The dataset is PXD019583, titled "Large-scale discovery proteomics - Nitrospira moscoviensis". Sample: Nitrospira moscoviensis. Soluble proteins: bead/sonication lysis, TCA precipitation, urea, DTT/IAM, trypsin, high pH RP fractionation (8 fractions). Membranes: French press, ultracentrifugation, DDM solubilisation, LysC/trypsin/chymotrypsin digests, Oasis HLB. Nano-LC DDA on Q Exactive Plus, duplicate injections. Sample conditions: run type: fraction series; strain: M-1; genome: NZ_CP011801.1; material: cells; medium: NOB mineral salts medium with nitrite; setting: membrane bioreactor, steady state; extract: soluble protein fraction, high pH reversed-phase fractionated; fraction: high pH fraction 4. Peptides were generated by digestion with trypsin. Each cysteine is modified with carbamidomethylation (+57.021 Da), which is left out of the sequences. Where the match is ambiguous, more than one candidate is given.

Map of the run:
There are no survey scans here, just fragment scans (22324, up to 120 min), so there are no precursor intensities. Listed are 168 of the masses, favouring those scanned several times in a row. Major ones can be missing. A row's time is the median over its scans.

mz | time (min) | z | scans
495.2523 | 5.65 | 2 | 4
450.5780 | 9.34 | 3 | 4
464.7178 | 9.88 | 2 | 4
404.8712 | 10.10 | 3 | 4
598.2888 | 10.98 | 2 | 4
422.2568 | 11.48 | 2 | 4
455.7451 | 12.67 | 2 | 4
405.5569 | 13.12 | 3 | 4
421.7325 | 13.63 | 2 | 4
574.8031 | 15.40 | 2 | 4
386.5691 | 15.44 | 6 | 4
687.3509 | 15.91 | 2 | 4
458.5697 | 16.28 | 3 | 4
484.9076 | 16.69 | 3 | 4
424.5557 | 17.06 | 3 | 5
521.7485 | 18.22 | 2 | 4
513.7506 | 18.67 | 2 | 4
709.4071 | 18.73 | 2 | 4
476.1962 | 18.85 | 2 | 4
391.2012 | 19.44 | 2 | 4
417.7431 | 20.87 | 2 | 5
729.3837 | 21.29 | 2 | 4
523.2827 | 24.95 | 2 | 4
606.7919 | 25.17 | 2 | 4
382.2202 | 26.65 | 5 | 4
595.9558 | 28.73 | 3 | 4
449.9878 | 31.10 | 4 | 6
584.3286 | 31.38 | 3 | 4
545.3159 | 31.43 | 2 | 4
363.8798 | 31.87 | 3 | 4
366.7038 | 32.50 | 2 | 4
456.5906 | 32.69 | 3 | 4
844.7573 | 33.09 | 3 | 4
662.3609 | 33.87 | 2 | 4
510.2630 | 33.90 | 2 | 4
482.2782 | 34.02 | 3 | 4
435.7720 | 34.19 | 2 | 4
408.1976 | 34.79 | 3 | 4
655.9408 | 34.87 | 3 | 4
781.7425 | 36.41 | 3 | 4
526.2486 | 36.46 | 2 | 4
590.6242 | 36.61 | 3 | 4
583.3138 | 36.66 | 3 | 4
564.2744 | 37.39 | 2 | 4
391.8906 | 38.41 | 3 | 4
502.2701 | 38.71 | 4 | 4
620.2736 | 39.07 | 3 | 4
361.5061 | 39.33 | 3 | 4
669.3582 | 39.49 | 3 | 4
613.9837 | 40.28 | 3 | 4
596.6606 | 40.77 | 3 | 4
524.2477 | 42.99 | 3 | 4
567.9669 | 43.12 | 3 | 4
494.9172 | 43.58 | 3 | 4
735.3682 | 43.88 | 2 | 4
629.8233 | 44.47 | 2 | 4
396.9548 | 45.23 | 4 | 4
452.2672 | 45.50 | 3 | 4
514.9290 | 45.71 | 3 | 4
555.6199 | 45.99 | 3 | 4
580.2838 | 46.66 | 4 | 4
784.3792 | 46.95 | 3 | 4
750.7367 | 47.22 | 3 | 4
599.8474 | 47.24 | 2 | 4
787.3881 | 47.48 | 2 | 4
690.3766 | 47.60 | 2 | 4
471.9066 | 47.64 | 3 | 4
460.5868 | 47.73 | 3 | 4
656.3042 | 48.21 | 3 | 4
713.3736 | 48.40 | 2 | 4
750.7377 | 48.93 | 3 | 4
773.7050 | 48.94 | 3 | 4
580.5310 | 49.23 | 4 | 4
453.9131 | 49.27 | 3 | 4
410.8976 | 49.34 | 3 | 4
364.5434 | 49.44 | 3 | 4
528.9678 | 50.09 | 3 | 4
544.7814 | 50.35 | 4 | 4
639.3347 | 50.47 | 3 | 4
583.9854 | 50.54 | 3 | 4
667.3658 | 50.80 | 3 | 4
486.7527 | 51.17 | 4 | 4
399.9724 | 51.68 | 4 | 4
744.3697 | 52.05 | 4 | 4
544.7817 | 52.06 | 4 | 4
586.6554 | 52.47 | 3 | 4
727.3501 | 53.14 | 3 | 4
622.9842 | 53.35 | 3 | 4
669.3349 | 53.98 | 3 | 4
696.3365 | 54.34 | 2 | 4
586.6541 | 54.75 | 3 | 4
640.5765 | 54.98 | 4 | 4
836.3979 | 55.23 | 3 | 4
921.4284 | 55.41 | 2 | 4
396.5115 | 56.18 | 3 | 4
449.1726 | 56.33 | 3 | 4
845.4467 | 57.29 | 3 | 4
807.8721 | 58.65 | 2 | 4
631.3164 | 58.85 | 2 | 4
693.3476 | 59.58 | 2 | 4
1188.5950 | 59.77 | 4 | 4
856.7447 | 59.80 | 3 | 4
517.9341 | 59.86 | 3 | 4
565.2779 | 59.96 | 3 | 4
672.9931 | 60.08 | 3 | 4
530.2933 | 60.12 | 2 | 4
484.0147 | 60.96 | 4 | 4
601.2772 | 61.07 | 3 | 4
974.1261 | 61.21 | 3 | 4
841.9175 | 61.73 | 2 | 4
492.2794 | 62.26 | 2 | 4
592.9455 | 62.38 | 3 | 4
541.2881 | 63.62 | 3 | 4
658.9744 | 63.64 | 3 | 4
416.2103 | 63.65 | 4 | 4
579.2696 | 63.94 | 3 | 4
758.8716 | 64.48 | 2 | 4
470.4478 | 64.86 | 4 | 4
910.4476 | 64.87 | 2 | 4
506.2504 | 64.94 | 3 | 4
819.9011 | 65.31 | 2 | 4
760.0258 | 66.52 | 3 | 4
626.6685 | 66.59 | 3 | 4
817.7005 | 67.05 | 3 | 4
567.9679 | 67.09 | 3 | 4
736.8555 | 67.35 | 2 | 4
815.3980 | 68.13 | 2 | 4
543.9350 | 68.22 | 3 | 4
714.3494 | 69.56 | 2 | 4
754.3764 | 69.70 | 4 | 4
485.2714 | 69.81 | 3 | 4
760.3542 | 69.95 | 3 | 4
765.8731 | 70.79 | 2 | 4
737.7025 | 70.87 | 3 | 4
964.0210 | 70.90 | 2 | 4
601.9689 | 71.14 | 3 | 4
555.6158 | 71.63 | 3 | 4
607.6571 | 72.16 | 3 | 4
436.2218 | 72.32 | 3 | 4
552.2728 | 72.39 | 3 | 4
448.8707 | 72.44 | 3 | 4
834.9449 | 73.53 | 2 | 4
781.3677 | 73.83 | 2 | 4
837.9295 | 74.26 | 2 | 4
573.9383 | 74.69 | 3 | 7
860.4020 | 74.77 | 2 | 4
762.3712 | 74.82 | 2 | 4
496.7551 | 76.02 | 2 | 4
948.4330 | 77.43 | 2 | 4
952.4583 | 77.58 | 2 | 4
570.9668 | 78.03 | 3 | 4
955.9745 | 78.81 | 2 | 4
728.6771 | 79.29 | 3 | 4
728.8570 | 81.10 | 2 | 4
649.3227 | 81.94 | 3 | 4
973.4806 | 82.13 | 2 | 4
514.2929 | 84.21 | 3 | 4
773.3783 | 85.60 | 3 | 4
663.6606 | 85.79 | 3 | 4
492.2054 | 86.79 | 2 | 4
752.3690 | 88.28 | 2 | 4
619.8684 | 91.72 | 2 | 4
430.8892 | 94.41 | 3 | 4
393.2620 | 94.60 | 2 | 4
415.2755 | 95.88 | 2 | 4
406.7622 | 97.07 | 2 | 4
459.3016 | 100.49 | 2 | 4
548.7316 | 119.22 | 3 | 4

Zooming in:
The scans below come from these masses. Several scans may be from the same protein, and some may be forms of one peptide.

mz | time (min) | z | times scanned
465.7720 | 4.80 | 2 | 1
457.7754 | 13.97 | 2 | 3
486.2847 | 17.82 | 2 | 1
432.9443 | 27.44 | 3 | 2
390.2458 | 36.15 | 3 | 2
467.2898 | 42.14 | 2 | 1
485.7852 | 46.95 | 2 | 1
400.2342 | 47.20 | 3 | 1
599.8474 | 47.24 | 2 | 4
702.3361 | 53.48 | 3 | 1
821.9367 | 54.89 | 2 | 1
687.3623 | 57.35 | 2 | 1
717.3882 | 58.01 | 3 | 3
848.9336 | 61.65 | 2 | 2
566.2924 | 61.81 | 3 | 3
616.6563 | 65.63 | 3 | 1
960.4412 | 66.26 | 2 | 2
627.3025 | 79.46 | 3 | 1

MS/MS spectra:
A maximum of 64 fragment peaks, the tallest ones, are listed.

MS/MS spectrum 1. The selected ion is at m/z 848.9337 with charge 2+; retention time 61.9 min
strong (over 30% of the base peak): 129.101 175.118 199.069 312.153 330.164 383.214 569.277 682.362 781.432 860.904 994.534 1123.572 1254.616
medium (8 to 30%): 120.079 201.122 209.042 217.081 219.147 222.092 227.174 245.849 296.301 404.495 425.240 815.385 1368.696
Candidate peptides:
  ESILMENVVIGEHAR - 0.99
Fragment ions: y1 at 175.12; b2-18 at 199.07; int. SI at 201.12; b2 at 217.08; int. IL at 227.17; b3-18 at 312.15; b3 at 330.16; y3 at 383.21; b4-18 at 425.24; y5 at 569.28; y6 at 682.36; y7 at 781.43; y9 at 994.53; y10 at 1123.57; y11 at 1254.62

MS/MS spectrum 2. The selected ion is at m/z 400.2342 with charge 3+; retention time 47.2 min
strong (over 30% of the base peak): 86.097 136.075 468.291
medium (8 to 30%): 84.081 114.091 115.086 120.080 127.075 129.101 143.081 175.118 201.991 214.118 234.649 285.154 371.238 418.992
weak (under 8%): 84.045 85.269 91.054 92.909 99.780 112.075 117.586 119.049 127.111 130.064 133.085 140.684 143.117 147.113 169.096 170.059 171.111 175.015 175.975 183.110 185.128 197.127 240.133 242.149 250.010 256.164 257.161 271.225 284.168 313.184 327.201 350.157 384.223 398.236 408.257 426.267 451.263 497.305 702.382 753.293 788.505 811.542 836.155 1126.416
Candidate peptides:
  AAAVLAAYPPVR - 0.99
Fragment ions: L/I immonium at 86.10; a2 at 115.09; Y immonium at 136.08; b2 at 143.08; int. AV-28 at 143.12; int. AV at 171.11; y1 at 175.12; int. LA at 185.13; int. PV at 197.13; b3 at 214.12; y4^2 at 234.65; int. AAV at 242.15; int. LAA at 256.16; y2-17 at 257.16; b4 at 313.18; y3 at 371.24; b5-18 at 408.26; b5 at 426.27; y4-17 at 451.26; y4 at 468.29; b6 at 497.31; y6 at 702.38

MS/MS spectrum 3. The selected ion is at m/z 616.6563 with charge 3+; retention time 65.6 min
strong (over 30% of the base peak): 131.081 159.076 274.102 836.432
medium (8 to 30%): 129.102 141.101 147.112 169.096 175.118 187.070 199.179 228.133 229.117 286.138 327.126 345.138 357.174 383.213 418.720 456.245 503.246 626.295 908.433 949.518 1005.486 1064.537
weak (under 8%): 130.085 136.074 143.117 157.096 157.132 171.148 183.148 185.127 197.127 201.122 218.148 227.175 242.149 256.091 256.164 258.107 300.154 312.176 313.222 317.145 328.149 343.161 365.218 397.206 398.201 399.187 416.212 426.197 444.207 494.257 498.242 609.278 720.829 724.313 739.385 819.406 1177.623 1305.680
Candidate peptides:
  SADAVVGAIDIPIQDAHR - 0.99
Fragment ions: int. VG-28 at 129.10; a2 at 131.08; int. VG at 157.10; int. AI-28 at 157.13; b2 at 159.08; y1 at 175.12; int. AI at 185.13; int. AD at 187.07; int. ID-28 at 201.12; int. VGA at 228.13; int. ID at 229.12; int. IQ at 242.15; b3-18 at 256.09; int. VVG at 256.16; int. ADA at 258.11; b3 at 274.10; int. DAV at 286.14; int. AID at 300.15; y2 at 312.18; a4 at 317.15; b4-18 at 327.13; b4 at 345.14; int. IQD at 357.17; y3 at 383.21; a5 at 416.21; y7^2 at 418.72; b5-18 at 426.20; b5 at 444.21; y4 at 498.24; y5 at 626.30; y6 at 739.39; y7-17 at 819.41; y7 at 836.43; y8 at 949.52; y9 at 1064.54; y10 at 1177.62; y12 at 1305.68
Probably mixed in: ILPALDDEFAK, charge 2, m/z 616.33; its peaks: y1 at 147.11; y2 at 218.15; b2 at 227.18; y3 at 365.22; y4 at 494.26; y6 at 724.31; y8 at 908.43; y9 at 1005.49

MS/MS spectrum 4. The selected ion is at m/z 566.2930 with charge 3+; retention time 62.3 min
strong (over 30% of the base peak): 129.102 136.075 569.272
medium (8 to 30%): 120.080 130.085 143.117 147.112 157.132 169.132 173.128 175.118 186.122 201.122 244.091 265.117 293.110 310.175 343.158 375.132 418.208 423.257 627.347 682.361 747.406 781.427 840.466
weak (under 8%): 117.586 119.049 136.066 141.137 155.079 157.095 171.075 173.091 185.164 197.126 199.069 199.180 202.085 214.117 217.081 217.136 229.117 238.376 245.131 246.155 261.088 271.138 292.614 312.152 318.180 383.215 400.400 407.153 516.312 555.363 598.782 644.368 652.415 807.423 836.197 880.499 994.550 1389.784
The same neutral mass as scan 1, at another charge and at about the same time. The peaks in common include scan 1's b2, y1, y3, y5, y6, y7 and y9.
Candidate peptides:
  ESILMENVVIGEHAR - 0.99
Fragment ions: y1 at 175.12; b2-18 at 199.07; b2 at 217.08; y2 at 246.16; b3-18 at 312.15; y3 at 383.22; y5 at 569.27; y6 at 682.36; y7 at 781.43; y8 at 880.50; y9 at 994.55

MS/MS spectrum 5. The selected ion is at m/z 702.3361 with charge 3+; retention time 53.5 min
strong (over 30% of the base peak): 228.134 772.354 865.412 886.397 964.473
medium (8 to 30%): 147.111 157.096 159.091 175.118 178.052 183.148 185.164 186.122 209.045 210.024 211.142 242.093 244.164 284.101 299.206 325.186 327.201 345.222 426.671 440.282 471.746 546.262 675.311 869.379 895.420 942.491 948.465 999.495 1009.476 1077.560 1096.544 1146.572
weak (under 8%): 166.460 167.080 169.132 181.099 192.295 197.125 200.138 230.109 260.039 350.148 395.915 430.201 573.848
Candidate peptides:
  GKSTATYWNPLNPENQER - 0.99
Fragment ions: W immonium at 159.09; y1 at 175.12; int. PL-28 at 183.15; b2 at 186.12; int. PL at 211.14; int. NPL at 325.19; int. YW at 350.15; y4 at 546.26; y5 at 675.31; y6 at 772.35; y7-17 at 869.38; y7 at 886.40; b8 at 895.42; y8 at 999.50; b9 at 1009.48; y9 at 1096.54
Probably mixed in: GVAVIVGYQGDAVR, charge 2, m/z 702.38; its peaks: b2 at 157.10; b3 at 228.13; b4 at 327.20; y3 at 345.22; b5 at 440.28; y8 at 865.41; y10 at 1077.56

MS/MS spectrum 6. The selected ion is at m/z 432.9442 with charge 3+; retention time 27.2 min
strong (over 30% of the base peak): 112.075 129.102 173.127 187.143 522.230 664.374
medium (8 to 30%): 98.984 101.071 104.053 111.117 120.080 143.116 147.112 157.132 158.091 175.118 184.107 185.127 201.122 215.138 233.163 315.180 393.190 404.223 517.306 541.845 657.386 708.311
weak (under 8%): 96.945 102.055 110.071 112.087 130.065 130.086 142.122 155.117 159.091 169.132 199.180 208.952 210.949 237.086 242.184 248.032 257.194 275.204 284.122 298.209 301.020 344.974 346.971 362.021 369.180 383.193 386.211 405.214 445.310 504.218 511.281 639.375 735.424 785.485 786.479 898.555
Candidate peptides:
  TLAIIKPDAVKK - 0.99
Fragment ions: y1-18 at 129.10; y1-17 at 130.09; y1 at 147.11; a2 at 187.14; b2 at 215.14; y2-18 at 257.19; y2 at 275.20; y4 at 445.31; y10^2 at 541.85; y6-18 at 639.38; y6 at 657.39; y7 at 785.49; y8 at 898.56

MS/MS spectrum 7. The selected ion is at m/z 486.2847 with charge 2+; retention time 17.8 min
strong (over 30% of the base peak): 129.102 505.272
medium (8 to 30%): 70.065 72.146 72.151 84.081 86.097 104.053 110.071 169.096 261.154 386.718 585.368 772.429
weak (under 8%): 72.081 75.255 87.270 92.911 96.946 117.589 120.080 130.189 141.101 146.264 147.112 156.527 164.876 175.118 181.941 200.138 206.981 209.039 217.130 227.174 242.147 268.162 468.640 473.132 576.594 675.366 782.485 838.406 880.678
Candidate peptides:
  AKPAVPFGGK - 0.90
Fragment ions: P immonium at 70.07; V immonium at 72.08; K-17 immonium at 84.08; F immonium at 120.08; y1-18 at 129.10; y1 at 147.11; b2 at 200.14; y3 at 261.15; int. PAV at 268.16; y8^2 at 386.72; y5 at 505.27; y8 at 772.43

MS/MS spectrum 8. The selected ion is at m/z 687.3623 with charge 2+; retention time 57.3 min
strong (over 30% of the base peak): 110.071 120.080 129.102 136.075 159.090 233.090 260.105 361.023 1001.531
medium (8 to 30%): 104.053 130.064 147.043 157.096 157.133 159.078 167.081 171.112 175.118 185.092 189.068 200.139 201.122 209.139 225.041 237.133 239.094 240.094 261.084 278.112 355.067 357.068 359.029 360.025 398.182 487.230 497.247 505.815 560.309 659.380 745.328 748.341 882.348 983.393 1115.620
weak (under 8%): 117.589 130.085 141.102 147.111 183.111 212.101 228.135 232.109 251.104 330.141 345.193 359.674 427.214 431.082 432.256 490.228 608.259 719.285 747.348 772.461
Candidate peptides:
  MGAIGGDIVQGVTR - 0.99
Fragment ions: M immonium at 104.05; y1 at 175.12; b2 at 189.07; int. IGG at 228.14; a3 at 232.11; b3 at 260.11; y4 at 432.26; b6 at 487.23; y5 at 560.31; y6 at 659.38; y7 at 772.46; y10 at 1001.53

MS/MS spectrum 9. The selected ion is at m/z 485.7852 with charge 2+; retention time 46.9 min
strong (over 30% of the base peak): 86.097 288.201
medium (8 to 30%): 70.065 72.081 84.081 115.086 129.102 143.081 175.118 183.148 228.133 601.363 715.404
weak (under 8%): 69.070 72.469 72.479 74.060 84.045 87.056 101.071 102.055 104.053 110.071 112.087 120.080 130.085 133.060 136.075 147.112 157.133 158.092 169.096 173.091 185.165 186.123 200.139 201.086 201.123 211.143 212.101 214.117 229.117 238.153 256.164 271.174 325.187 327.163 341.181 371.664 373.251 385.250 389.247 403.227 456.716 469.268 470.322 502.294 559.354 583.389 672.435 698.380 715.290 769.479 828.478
Candidate peptides:
  AAINVVDLR - 0.99
Fragment ions: V immonium at 72.08; L/I immonium at 86.10; N immonium at 87.06; R-17 immonium at 112.09; a2 at 115.09; b2 at 143.08; y1-17 at 158.09; y1 at 175.12; int. NV-28 at 186.12; int. IN-28 at 200.14; int. DL-28 at 201.12; int. NV at 214.12; int. IN at 228.13; int. DL at 229.12; b3-18 at 238.15; b3 at 256.16; y2-17 at 271.17; y2 at 288.20; y3 at 403.23; y4 at 502.29; y5 at 601.36; y6-17 at 698.38; y6 at 715.40

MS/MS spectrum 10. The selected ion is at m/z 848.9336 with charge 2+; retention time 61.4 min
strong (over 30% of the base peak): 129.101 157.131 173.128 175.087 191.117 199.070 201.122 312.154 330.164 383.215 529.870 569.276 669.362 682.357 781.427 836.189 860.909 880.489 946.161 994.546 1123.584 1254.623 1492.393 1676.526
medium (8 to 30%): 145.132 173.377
The same precursor as scan 1 and at about the same time. Shared peaks include that scan's b3, y3, y5, y6, y7, y9, y10 and y11.
Candidate peptides:
  ESILMENVVIGEHAR - 0.99
Fragment ions: int. SI-28 at 173.13; b2-18 at 199.07; int. SI at 201.12; b3-18 at 312.15; b3 at 330.16; y3 at 383.22; y5 at 569.28; y6 at 682.36; y7 at 781.43; y8 at 880.49; y9 at 994.55; y10 at 1123.58; y11 at 1254.62

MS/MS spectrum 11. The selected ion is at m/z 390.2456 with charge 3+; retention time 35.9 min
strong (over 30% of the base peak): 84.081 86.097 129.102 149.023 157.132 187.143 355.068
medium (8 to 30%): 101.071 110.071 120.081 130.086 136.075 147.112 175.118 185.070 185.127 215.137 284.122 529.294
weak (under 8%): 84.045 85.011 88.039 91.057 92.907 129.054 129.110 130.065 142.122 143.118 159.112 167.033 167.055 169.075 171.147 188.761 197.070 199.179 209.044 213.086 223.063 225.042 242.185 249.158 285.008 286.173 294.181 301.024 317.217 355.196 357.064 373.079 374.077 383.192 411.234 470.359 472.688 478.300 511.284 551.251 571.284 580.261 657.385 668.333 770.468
Relative to scan 6, the neutral mass is about 128.10 Da lighter. The peaks in common include that scan's b2 and y1. Shifted by that mass: that scan's y4 to 317.22 (y3 here), y6 to 529.29 (y5 here), y7 to 657.39 (y6 here), y8 to 770.47 (y7 here).
Candidate peptides:
  TLAIIKPDAVK - 0.99
Fragment ions: K-17 immonium at 84.08; L/I immonium at 86.10; D immonium at 88.04; y1-18 at 129.10; y1-17 at 130.09; y1 at 147.11; y3^2 at 159.11; a2 at 187.14; b2 at 215.14; int. PDA at 284.12; b3 at 286.17; y3 at 317.22; int. PDAV at 383.19; y5-18 at 511.28; y5 at 529.29; y6 at 657.39; y7 at 770.47

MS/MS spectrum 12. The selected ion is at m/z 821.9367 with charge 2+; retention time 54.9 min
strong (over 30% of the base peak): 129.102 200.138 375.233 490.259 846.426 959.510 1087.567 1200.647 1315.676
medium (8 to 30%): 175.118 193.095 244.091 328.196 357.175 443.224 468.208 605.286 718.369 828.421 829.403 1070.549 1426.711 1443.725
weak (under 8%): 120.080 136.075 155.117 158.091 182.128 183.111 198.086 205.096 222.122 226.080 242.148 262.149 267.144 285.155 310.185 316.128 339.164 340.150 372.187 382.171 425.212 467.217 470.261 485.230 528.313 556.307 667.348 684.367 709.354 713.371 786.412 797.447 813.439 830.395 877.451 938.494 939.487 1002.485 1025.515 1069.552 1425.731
Candidate peptides:
  AKQDLQIQLDDLSR - 0.99
Fragment ions: y1-17 at 158.09; y1 at 175.12; b2-18 at 182.13; b2-17 at 183.11; b2 at 200.14; int. LQ at 242.15; int. QD at 244.09; y2 at 262.15; b3-18 at 310.19; b3 at 328.20; int. QDL at 357.18; int. KQD at 372.19; y3 at 375.23; b4-18 at 425.21; b4 at 443.22; int. DLQI at 470.26; int. QDLQ at 485.23; y4 at 490.26; a5 at 528.31; b5 at 556.31; y5 at 605.29; b6 at 684.37; y12-18^2 at 713.37; y6 at 718.37; y13^2 at 786.41; b7 at 797.45; y7-18 at 828.42; y7-17 at 829.40; y7 at 846.43; y8 at 959.51; y9-18 at 1069.55; y9-17 at 1070.55; y9 at 1087.57; y10 at 1200.65; y11 at 1315.68; y12-18 at 1425.73; y12-17 at 1426.71; y12 at 1443.73

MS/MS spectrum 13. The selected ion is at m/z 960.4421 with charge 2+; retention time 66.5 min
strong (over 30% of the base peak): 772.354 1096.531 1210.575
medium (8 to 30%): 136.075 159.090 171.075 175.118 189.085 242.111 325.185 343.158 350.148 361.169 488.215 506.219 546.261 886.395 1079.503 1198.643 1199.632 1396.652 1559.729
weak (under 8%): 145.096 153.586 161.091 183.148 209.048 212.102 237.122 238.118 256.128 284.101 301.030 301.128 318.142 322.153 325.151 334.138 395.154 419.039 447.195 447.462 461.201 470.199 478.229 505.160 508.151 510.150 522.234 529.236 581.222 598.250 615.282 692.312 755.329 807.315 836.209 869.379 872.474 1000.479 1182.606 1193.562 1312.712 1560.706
Against scan 5, this peptide measures about 185.12 Da lighter. Shared peaks include scan 5's y1, y4, y6, y7 and y9.
Candidate peptides:
  STATYWNPLNPENQER - 0.99
Fragment ions: Y immonium at 136.08; W immonium at 159.09; a2 at 161.09; b2-18 at 171.08; y1 at 175.12; b2 at 189.09; int. NP at 212.10; b3-18 at 242.11; int. WN at 301.13; int. YW-28 at 322.15; int. NPL at 325.19; b4-18 at 343.16; int. YW at 350.15; b4 at 361.17; b5-18 at 506.22; int. ATYW at 522.23; y4-17 at 529.24; y4 at 546.26; y6-17 at 755.33; y6 at 772.35; y7 at 886.40; y9-17 at 1079.50; y9 at 1096.53; y10 at 1210.58; y11 at 1396.65; y12 at 1559.73

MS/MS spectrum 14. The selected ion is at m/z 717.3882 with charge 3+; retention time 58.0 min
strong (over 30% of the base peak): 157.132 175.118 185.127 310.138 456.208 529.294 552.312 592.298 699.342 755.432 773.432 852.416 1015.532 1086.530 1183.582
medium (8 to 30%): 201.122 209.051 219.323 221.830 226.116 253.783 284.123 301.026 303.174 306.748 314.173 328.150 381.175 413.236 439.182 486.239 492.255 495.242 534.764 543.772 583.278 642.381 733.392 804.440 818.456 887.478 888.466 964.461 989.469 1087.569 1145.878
Candidate peptides:
  AIIDKDVVIPPHTEIGYNR - 0.90
Fragment ions: a2 at 157.13; y1 at 175.12; b2 at 185.13; int. DVV at 314.17; b4 at 413.24; y8-18^2 at 486.24; y8^2 at 495.24; y9-18^2 at 534.76; y9^2 at 543.77; y10^2 at 592.30; b7 at 755.43; y7 at 852.42; y8 at 989.47; y9 at 1086.53; y10 at 1183.58

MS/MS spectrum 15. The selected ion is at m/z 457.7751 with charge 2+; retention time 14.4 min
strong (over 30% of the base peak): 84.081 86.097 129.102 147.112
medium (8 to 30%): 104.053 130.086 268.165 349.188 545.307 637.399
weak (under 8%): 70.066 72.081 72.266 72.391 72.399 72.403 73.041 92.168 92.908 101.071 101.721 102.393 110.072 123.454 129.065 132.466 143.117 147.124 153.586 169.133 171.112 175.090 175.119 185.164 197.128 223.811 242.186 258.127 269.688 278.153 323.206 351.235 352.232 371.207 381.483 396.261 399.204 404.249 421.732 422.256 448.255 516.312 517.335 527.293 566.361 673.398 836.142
Candidate peptides:
  AGLKPVAMK - 0.99
Fragment ions: P immonium at 70.07; V immonium at 72.08; K-17 immonium at 84.08; L/I immonium at 86.10; a2 at 101.07; M immonium at 104.05; b2 at 129.07; y1-18 at 129.10; y1-17 at 130.09; int. GL-28 at 143.12; y1 at 147.11; int. PV-28 at 169.13; int. GL at 171.11; int. PV at 197.13; int. LK at 242.19; int. PVA at 268.17; y2 at 278.15; y3 at 349.19; b4-18 at 352.23; int. GLKP at 396.26; int. PVAM at 399.20; y8^2 at 422.26; y4 at 448.26; y5 at 545.31; b6 at 566.36; b7 at 637.40; y6 at 673.40

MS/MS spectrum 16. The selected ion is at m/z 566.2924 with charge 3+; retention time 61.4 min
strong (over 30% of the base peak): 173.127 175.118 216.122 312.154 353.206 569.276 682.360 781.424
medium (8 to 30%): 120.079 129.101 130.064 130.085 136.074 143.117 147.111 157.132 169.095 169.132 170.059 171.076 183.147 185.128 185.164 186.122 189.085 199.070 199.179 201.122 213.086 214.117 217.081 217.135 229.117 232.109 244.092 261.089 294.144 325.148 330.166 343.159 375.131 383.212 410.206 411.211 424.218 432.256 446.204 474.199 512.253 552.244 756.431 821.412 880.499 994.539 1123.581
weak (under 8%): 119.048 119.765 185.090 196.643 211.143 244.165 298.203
Same precursor as scan 4. Recurring here: scan 4's b2, y1, y3, y5, y6, y7, y8 and y9.
Candidate peptides:
  ESILMENVVIGEHAR - 0.99
Fragment ions: int. SI-28 at 173.13; y1 at 175.12; int. NV-28 at 186.12; a2 at 189.09; b2-18 at 199.07; int. SI at 201.12; int. NV at 214.12; b2 at 217.08; int. EN at 244.09; int. ME at 261.09; b3-18 at 312.15; int. ENV-18 at 325.15; b3 at 330.17; int. ENV at 343.16; int. MEN at 375.13; y3 at 383.21; int. MENV at 474.20; y4 at 512.25; y5 at 569.28; y6 at 682.36; y7 at 781.42; y8 at 880.50; y9 at 994.54; y10 at 1123.58

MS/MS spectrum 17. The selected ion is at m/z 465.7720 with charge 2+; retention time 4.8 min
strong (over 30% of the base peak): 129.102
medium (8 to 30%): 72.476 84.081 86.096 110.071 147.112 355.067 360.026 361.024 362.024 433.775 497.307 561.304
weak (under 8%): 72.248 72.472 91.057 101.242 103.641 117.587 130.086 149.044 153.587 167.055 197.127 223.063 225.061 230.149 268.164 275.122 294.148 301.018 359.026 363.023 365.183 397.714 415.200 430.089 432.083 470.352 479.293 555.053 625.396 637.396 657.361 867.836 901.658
Compared with scan 15, the neutral mass is about 15.99 Da heavier. The peaks in common include scan 15's b7 and y1. Moved by the same mass: scan 15's y2 to 294.15, y3 to 365.18, y5 to 561.30.
Candidate peptides:
  AGLKPVAM[+15.9949]K - 0.98
Fragment ions: K-17 immonium at 84.08; L/I immonium at 86.10; y1-18 at 129.10; y1-17 at 130.09; y1 at 147.11; y2-64 at 230.15; y2 at 294.15; y3 at 365.18; parent-64^2 at 433.78; y5-64 at 497.31; y5 at 561.30; y6-64 at 625.40; b7 at 637.40

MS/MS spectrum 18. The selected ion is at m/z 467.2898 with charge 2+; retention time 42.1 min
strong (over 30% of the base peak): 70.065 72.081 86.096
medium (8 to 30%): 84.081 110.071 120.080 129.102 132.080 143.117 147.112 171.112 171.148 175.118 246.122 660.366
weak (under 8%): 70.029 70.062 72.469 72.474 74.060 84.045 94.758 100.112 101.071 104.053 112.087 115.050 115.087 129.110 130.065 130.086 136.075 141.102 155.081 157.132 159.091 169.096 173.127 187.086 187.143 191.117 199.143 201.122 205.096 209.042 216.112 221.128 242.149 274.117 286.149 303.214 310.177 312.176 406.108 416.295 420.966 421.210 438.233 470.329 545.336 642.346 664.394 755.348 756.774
Candidate peptides:
  VAVLIQYK - 0.98
Fragment ions: V immonium at 72.08; Q-17 immonium at 84.05; K-17 immonium at 84.08; L/I immonium at 86.10; Q immonium at 101.07; y1-18 at 129.10; y1-17 at 130.09; Y immonium at 136.08; a2 at 143.12; y1 at 147.11; b2 at 171.11; y2 at 310.18; y3-17 at 421.21; y3 at 438.23; y5 at 664.39

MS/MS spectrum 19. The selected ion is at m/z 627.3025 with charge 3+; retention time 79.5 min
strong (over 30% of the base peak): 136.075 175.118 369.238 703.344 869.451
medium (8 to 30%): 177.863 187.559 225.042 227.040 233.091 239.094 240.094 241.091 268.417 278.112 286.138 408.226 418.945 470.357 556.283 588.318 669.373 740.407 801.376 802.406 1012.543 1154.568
Candidate peptides:
  YNFADEQPLVDYLHR - 0.90
Fragment ions: Y immonium at 136.08; y1 at 175.12; b2 at 278.11; y3-17 at 408.23; y4 at 588.32; y5 at 703.34; y6 at 802.41; y8 at 1012.54

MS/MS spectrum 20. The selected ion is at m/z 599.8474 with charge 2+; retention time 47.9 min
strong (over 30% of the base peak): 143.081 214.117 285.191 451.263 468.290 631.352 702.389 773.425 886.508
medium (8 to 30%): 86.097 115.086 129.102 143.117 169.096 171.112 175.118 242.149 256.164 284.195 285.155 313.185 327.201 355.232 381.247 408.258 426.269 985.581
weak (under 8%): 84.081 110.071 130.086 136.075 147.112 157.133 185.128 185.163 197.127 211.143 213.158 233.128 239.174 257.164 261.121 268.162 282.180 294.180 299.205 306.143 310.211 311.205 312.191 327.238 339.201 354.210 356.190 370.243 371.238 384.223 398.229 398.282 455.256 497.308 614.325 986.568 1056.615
The same neutral mass as scan 2, in a different charge state. Shared peaks include that scan's b3, b4, b5, b6, y1, y3, y4 and y6.
Candidate peptides:
  AAAVLAAYPPVR - 0.99
Fragment ions: L/I immonium at 86.10; a2 at 115.09; Y immonium at 136.08; b2 at 143.08; int. AV-28 at 143.12; int. LA-28 at 157.13; int. AV at 171.11; y1 at 175.12; int. LA at 185.13; int. VL-28 at 185.16; int. PV at 197.13; int. VL at 213.16; b3 at 214.12; int. YP-28 at 233.13; int. AAV at 242.15; int. LAA at 256.16; int. YP at 261.12; int. AVL at 284.20; a4 at 285.19; int. PPV at 294.18; int. AAY at 306.14; b4 at 313.19; y3-17 at 354.21; int. AAVL at 355.23; y3 at 371.24; b5-18 at 408.26; b5 at 426.27; y4-17 at 451.26; y4 at 468.29; b6 at 497.31; y5-17 at 614.33; y5 at 631.35; y6 at 702.39; y7 at 773.43; y8 at 886.51; y9 at 985.58; y10 at 1056.62

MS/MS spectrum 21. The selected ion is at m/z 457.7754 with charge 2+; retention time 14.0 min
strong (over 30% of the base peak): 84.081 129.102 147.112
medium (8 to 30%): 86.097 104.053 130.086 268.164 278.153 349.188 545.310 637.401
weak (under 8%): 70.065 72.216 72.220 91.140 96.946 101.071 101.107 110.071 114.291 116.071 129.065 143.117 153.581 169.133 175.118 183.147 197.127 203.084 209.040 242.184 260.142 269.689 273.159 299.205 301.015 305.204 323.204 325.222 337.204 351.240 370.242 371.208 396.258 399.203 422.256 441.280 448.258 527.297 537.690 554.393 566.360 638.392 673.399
The same precursor as scan 15 and at about the same time. Recurring here: that scan's b7, y1, y2, y3, y4, y5, y6 and y8^2.
Candidate peptides:
  AGLKPVAMK - 0.99
Fragment ions: P immonium at 70.07; K-17 immonium at 84.08; L/I immonium at 86.10; a2 at 101.07; K immonium at 101.11; M immonium at 104.05; b2 at 129.07; y1-18 at 129.10; y1-17 at 130.09; y1 at 147.11; int. PV-28 at 169.13; int. PV at 197.13; int. AM at 203.08; int. LK at 242.18; y2-18 at 260.14; int. PVA at 268.16; y5^2 at 273.16; y2 at 278.15; int. GLK at 299.21; int. KPV at 325.22; y6^2 at 337.20; y3 at 349.19; b4 at 370.24; int. GLKP at 396.26; int. PVAM at 399.20; y8^2 at 422.26; y4 at 448.26; y5 at 545.31; b6 at 566.36; b7 at 637.40; y6 at 673.40

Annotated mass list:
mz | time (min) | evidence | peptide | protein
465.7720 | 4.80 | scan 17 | AGLKPVAM[+15.9949]K | ndk
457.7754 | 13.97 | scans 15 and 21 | AGLKPVAMK | ndk
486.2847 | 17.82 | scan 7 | AKPAVPFGGK | glgC1
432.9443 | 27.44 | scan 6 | TLAIIKPDAVKK | ndk
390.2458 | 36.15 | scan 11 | TLAIIKPDAVK | ndk
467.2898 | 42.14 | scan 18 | VAVLIQYK | glgC1
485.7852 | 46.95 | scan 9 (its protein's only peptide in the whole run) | AAINVVDLR | priA (rests on one peptide)
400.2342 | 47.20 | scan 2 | AAAVLAAYPPVR | Uncharacterized protein (A0A0K2GF44)
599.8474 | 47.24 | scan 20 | AAAVLAAYPPVR | Uncharacterized protein (A0A0K2GF44)
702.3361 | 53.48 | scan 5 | GKSTATYWNPLNPENQER | ChrR-like cupin domain-containing protein (A0A0K2GCR3)
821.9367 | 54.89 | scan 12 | AKQDLQIQLDDLSR | Putative Murein lipoprotein (Modular protein) (A0A0K2GBY7)
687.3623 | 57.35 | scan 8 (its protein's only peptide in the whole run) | MGAIGGDIVQGVTR | Putative NAD-dependent epimerase/dehydratase (A0A0K2GFZ6) (rests on one peptide)
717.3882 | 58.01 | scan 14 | AIIDKDVVIPPHTEIGYNR | glgC1
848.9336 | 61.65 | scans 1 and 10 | ESILMENVVIGEHAR | glgC1
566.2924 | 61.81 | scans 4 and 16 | ESILMENVVIGEHAR | glgC1
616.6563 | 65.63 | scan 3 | SADAVVGAIDIPIQDAHR | glgC1
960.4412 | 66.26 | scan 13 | STATYWNPLNPENQER | ChrR-like cupin domain-containing protein (A0A0K2GCR3)
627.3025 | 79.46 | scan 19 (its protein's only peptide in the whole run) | YNFADEQPLVDYLHR | Glycosyl transferase family 28 C-terminal domain-containing protein (A0A0K2GE32) (rests on one peptide)

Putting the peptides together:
- Scans 1, 3, 4, 7, 10, 14, 16 and 18: 5 peptides of Glucose-1-phosphate adenylyltransferase (glgC1, A0A0K2GD78). These scans cover residues 25-34, 53-60, 143-160, 345-359 and 363-381 of its 412 residues.
- Scans 5 and 13: 2 peptides of ChrR-like cupin domain-containing protein (NITMOv2_2323, A0A0K2GCR3). These scans cover residues 2-19 of its 125 residues.
- Scans 6, 11, 15, 17 and 21: 3 peptides of Nucleoside diphosphate kinase (ndk, A0A0K2GCA5). These scans cover residues 5-16 and 29-37 of its 139 residues.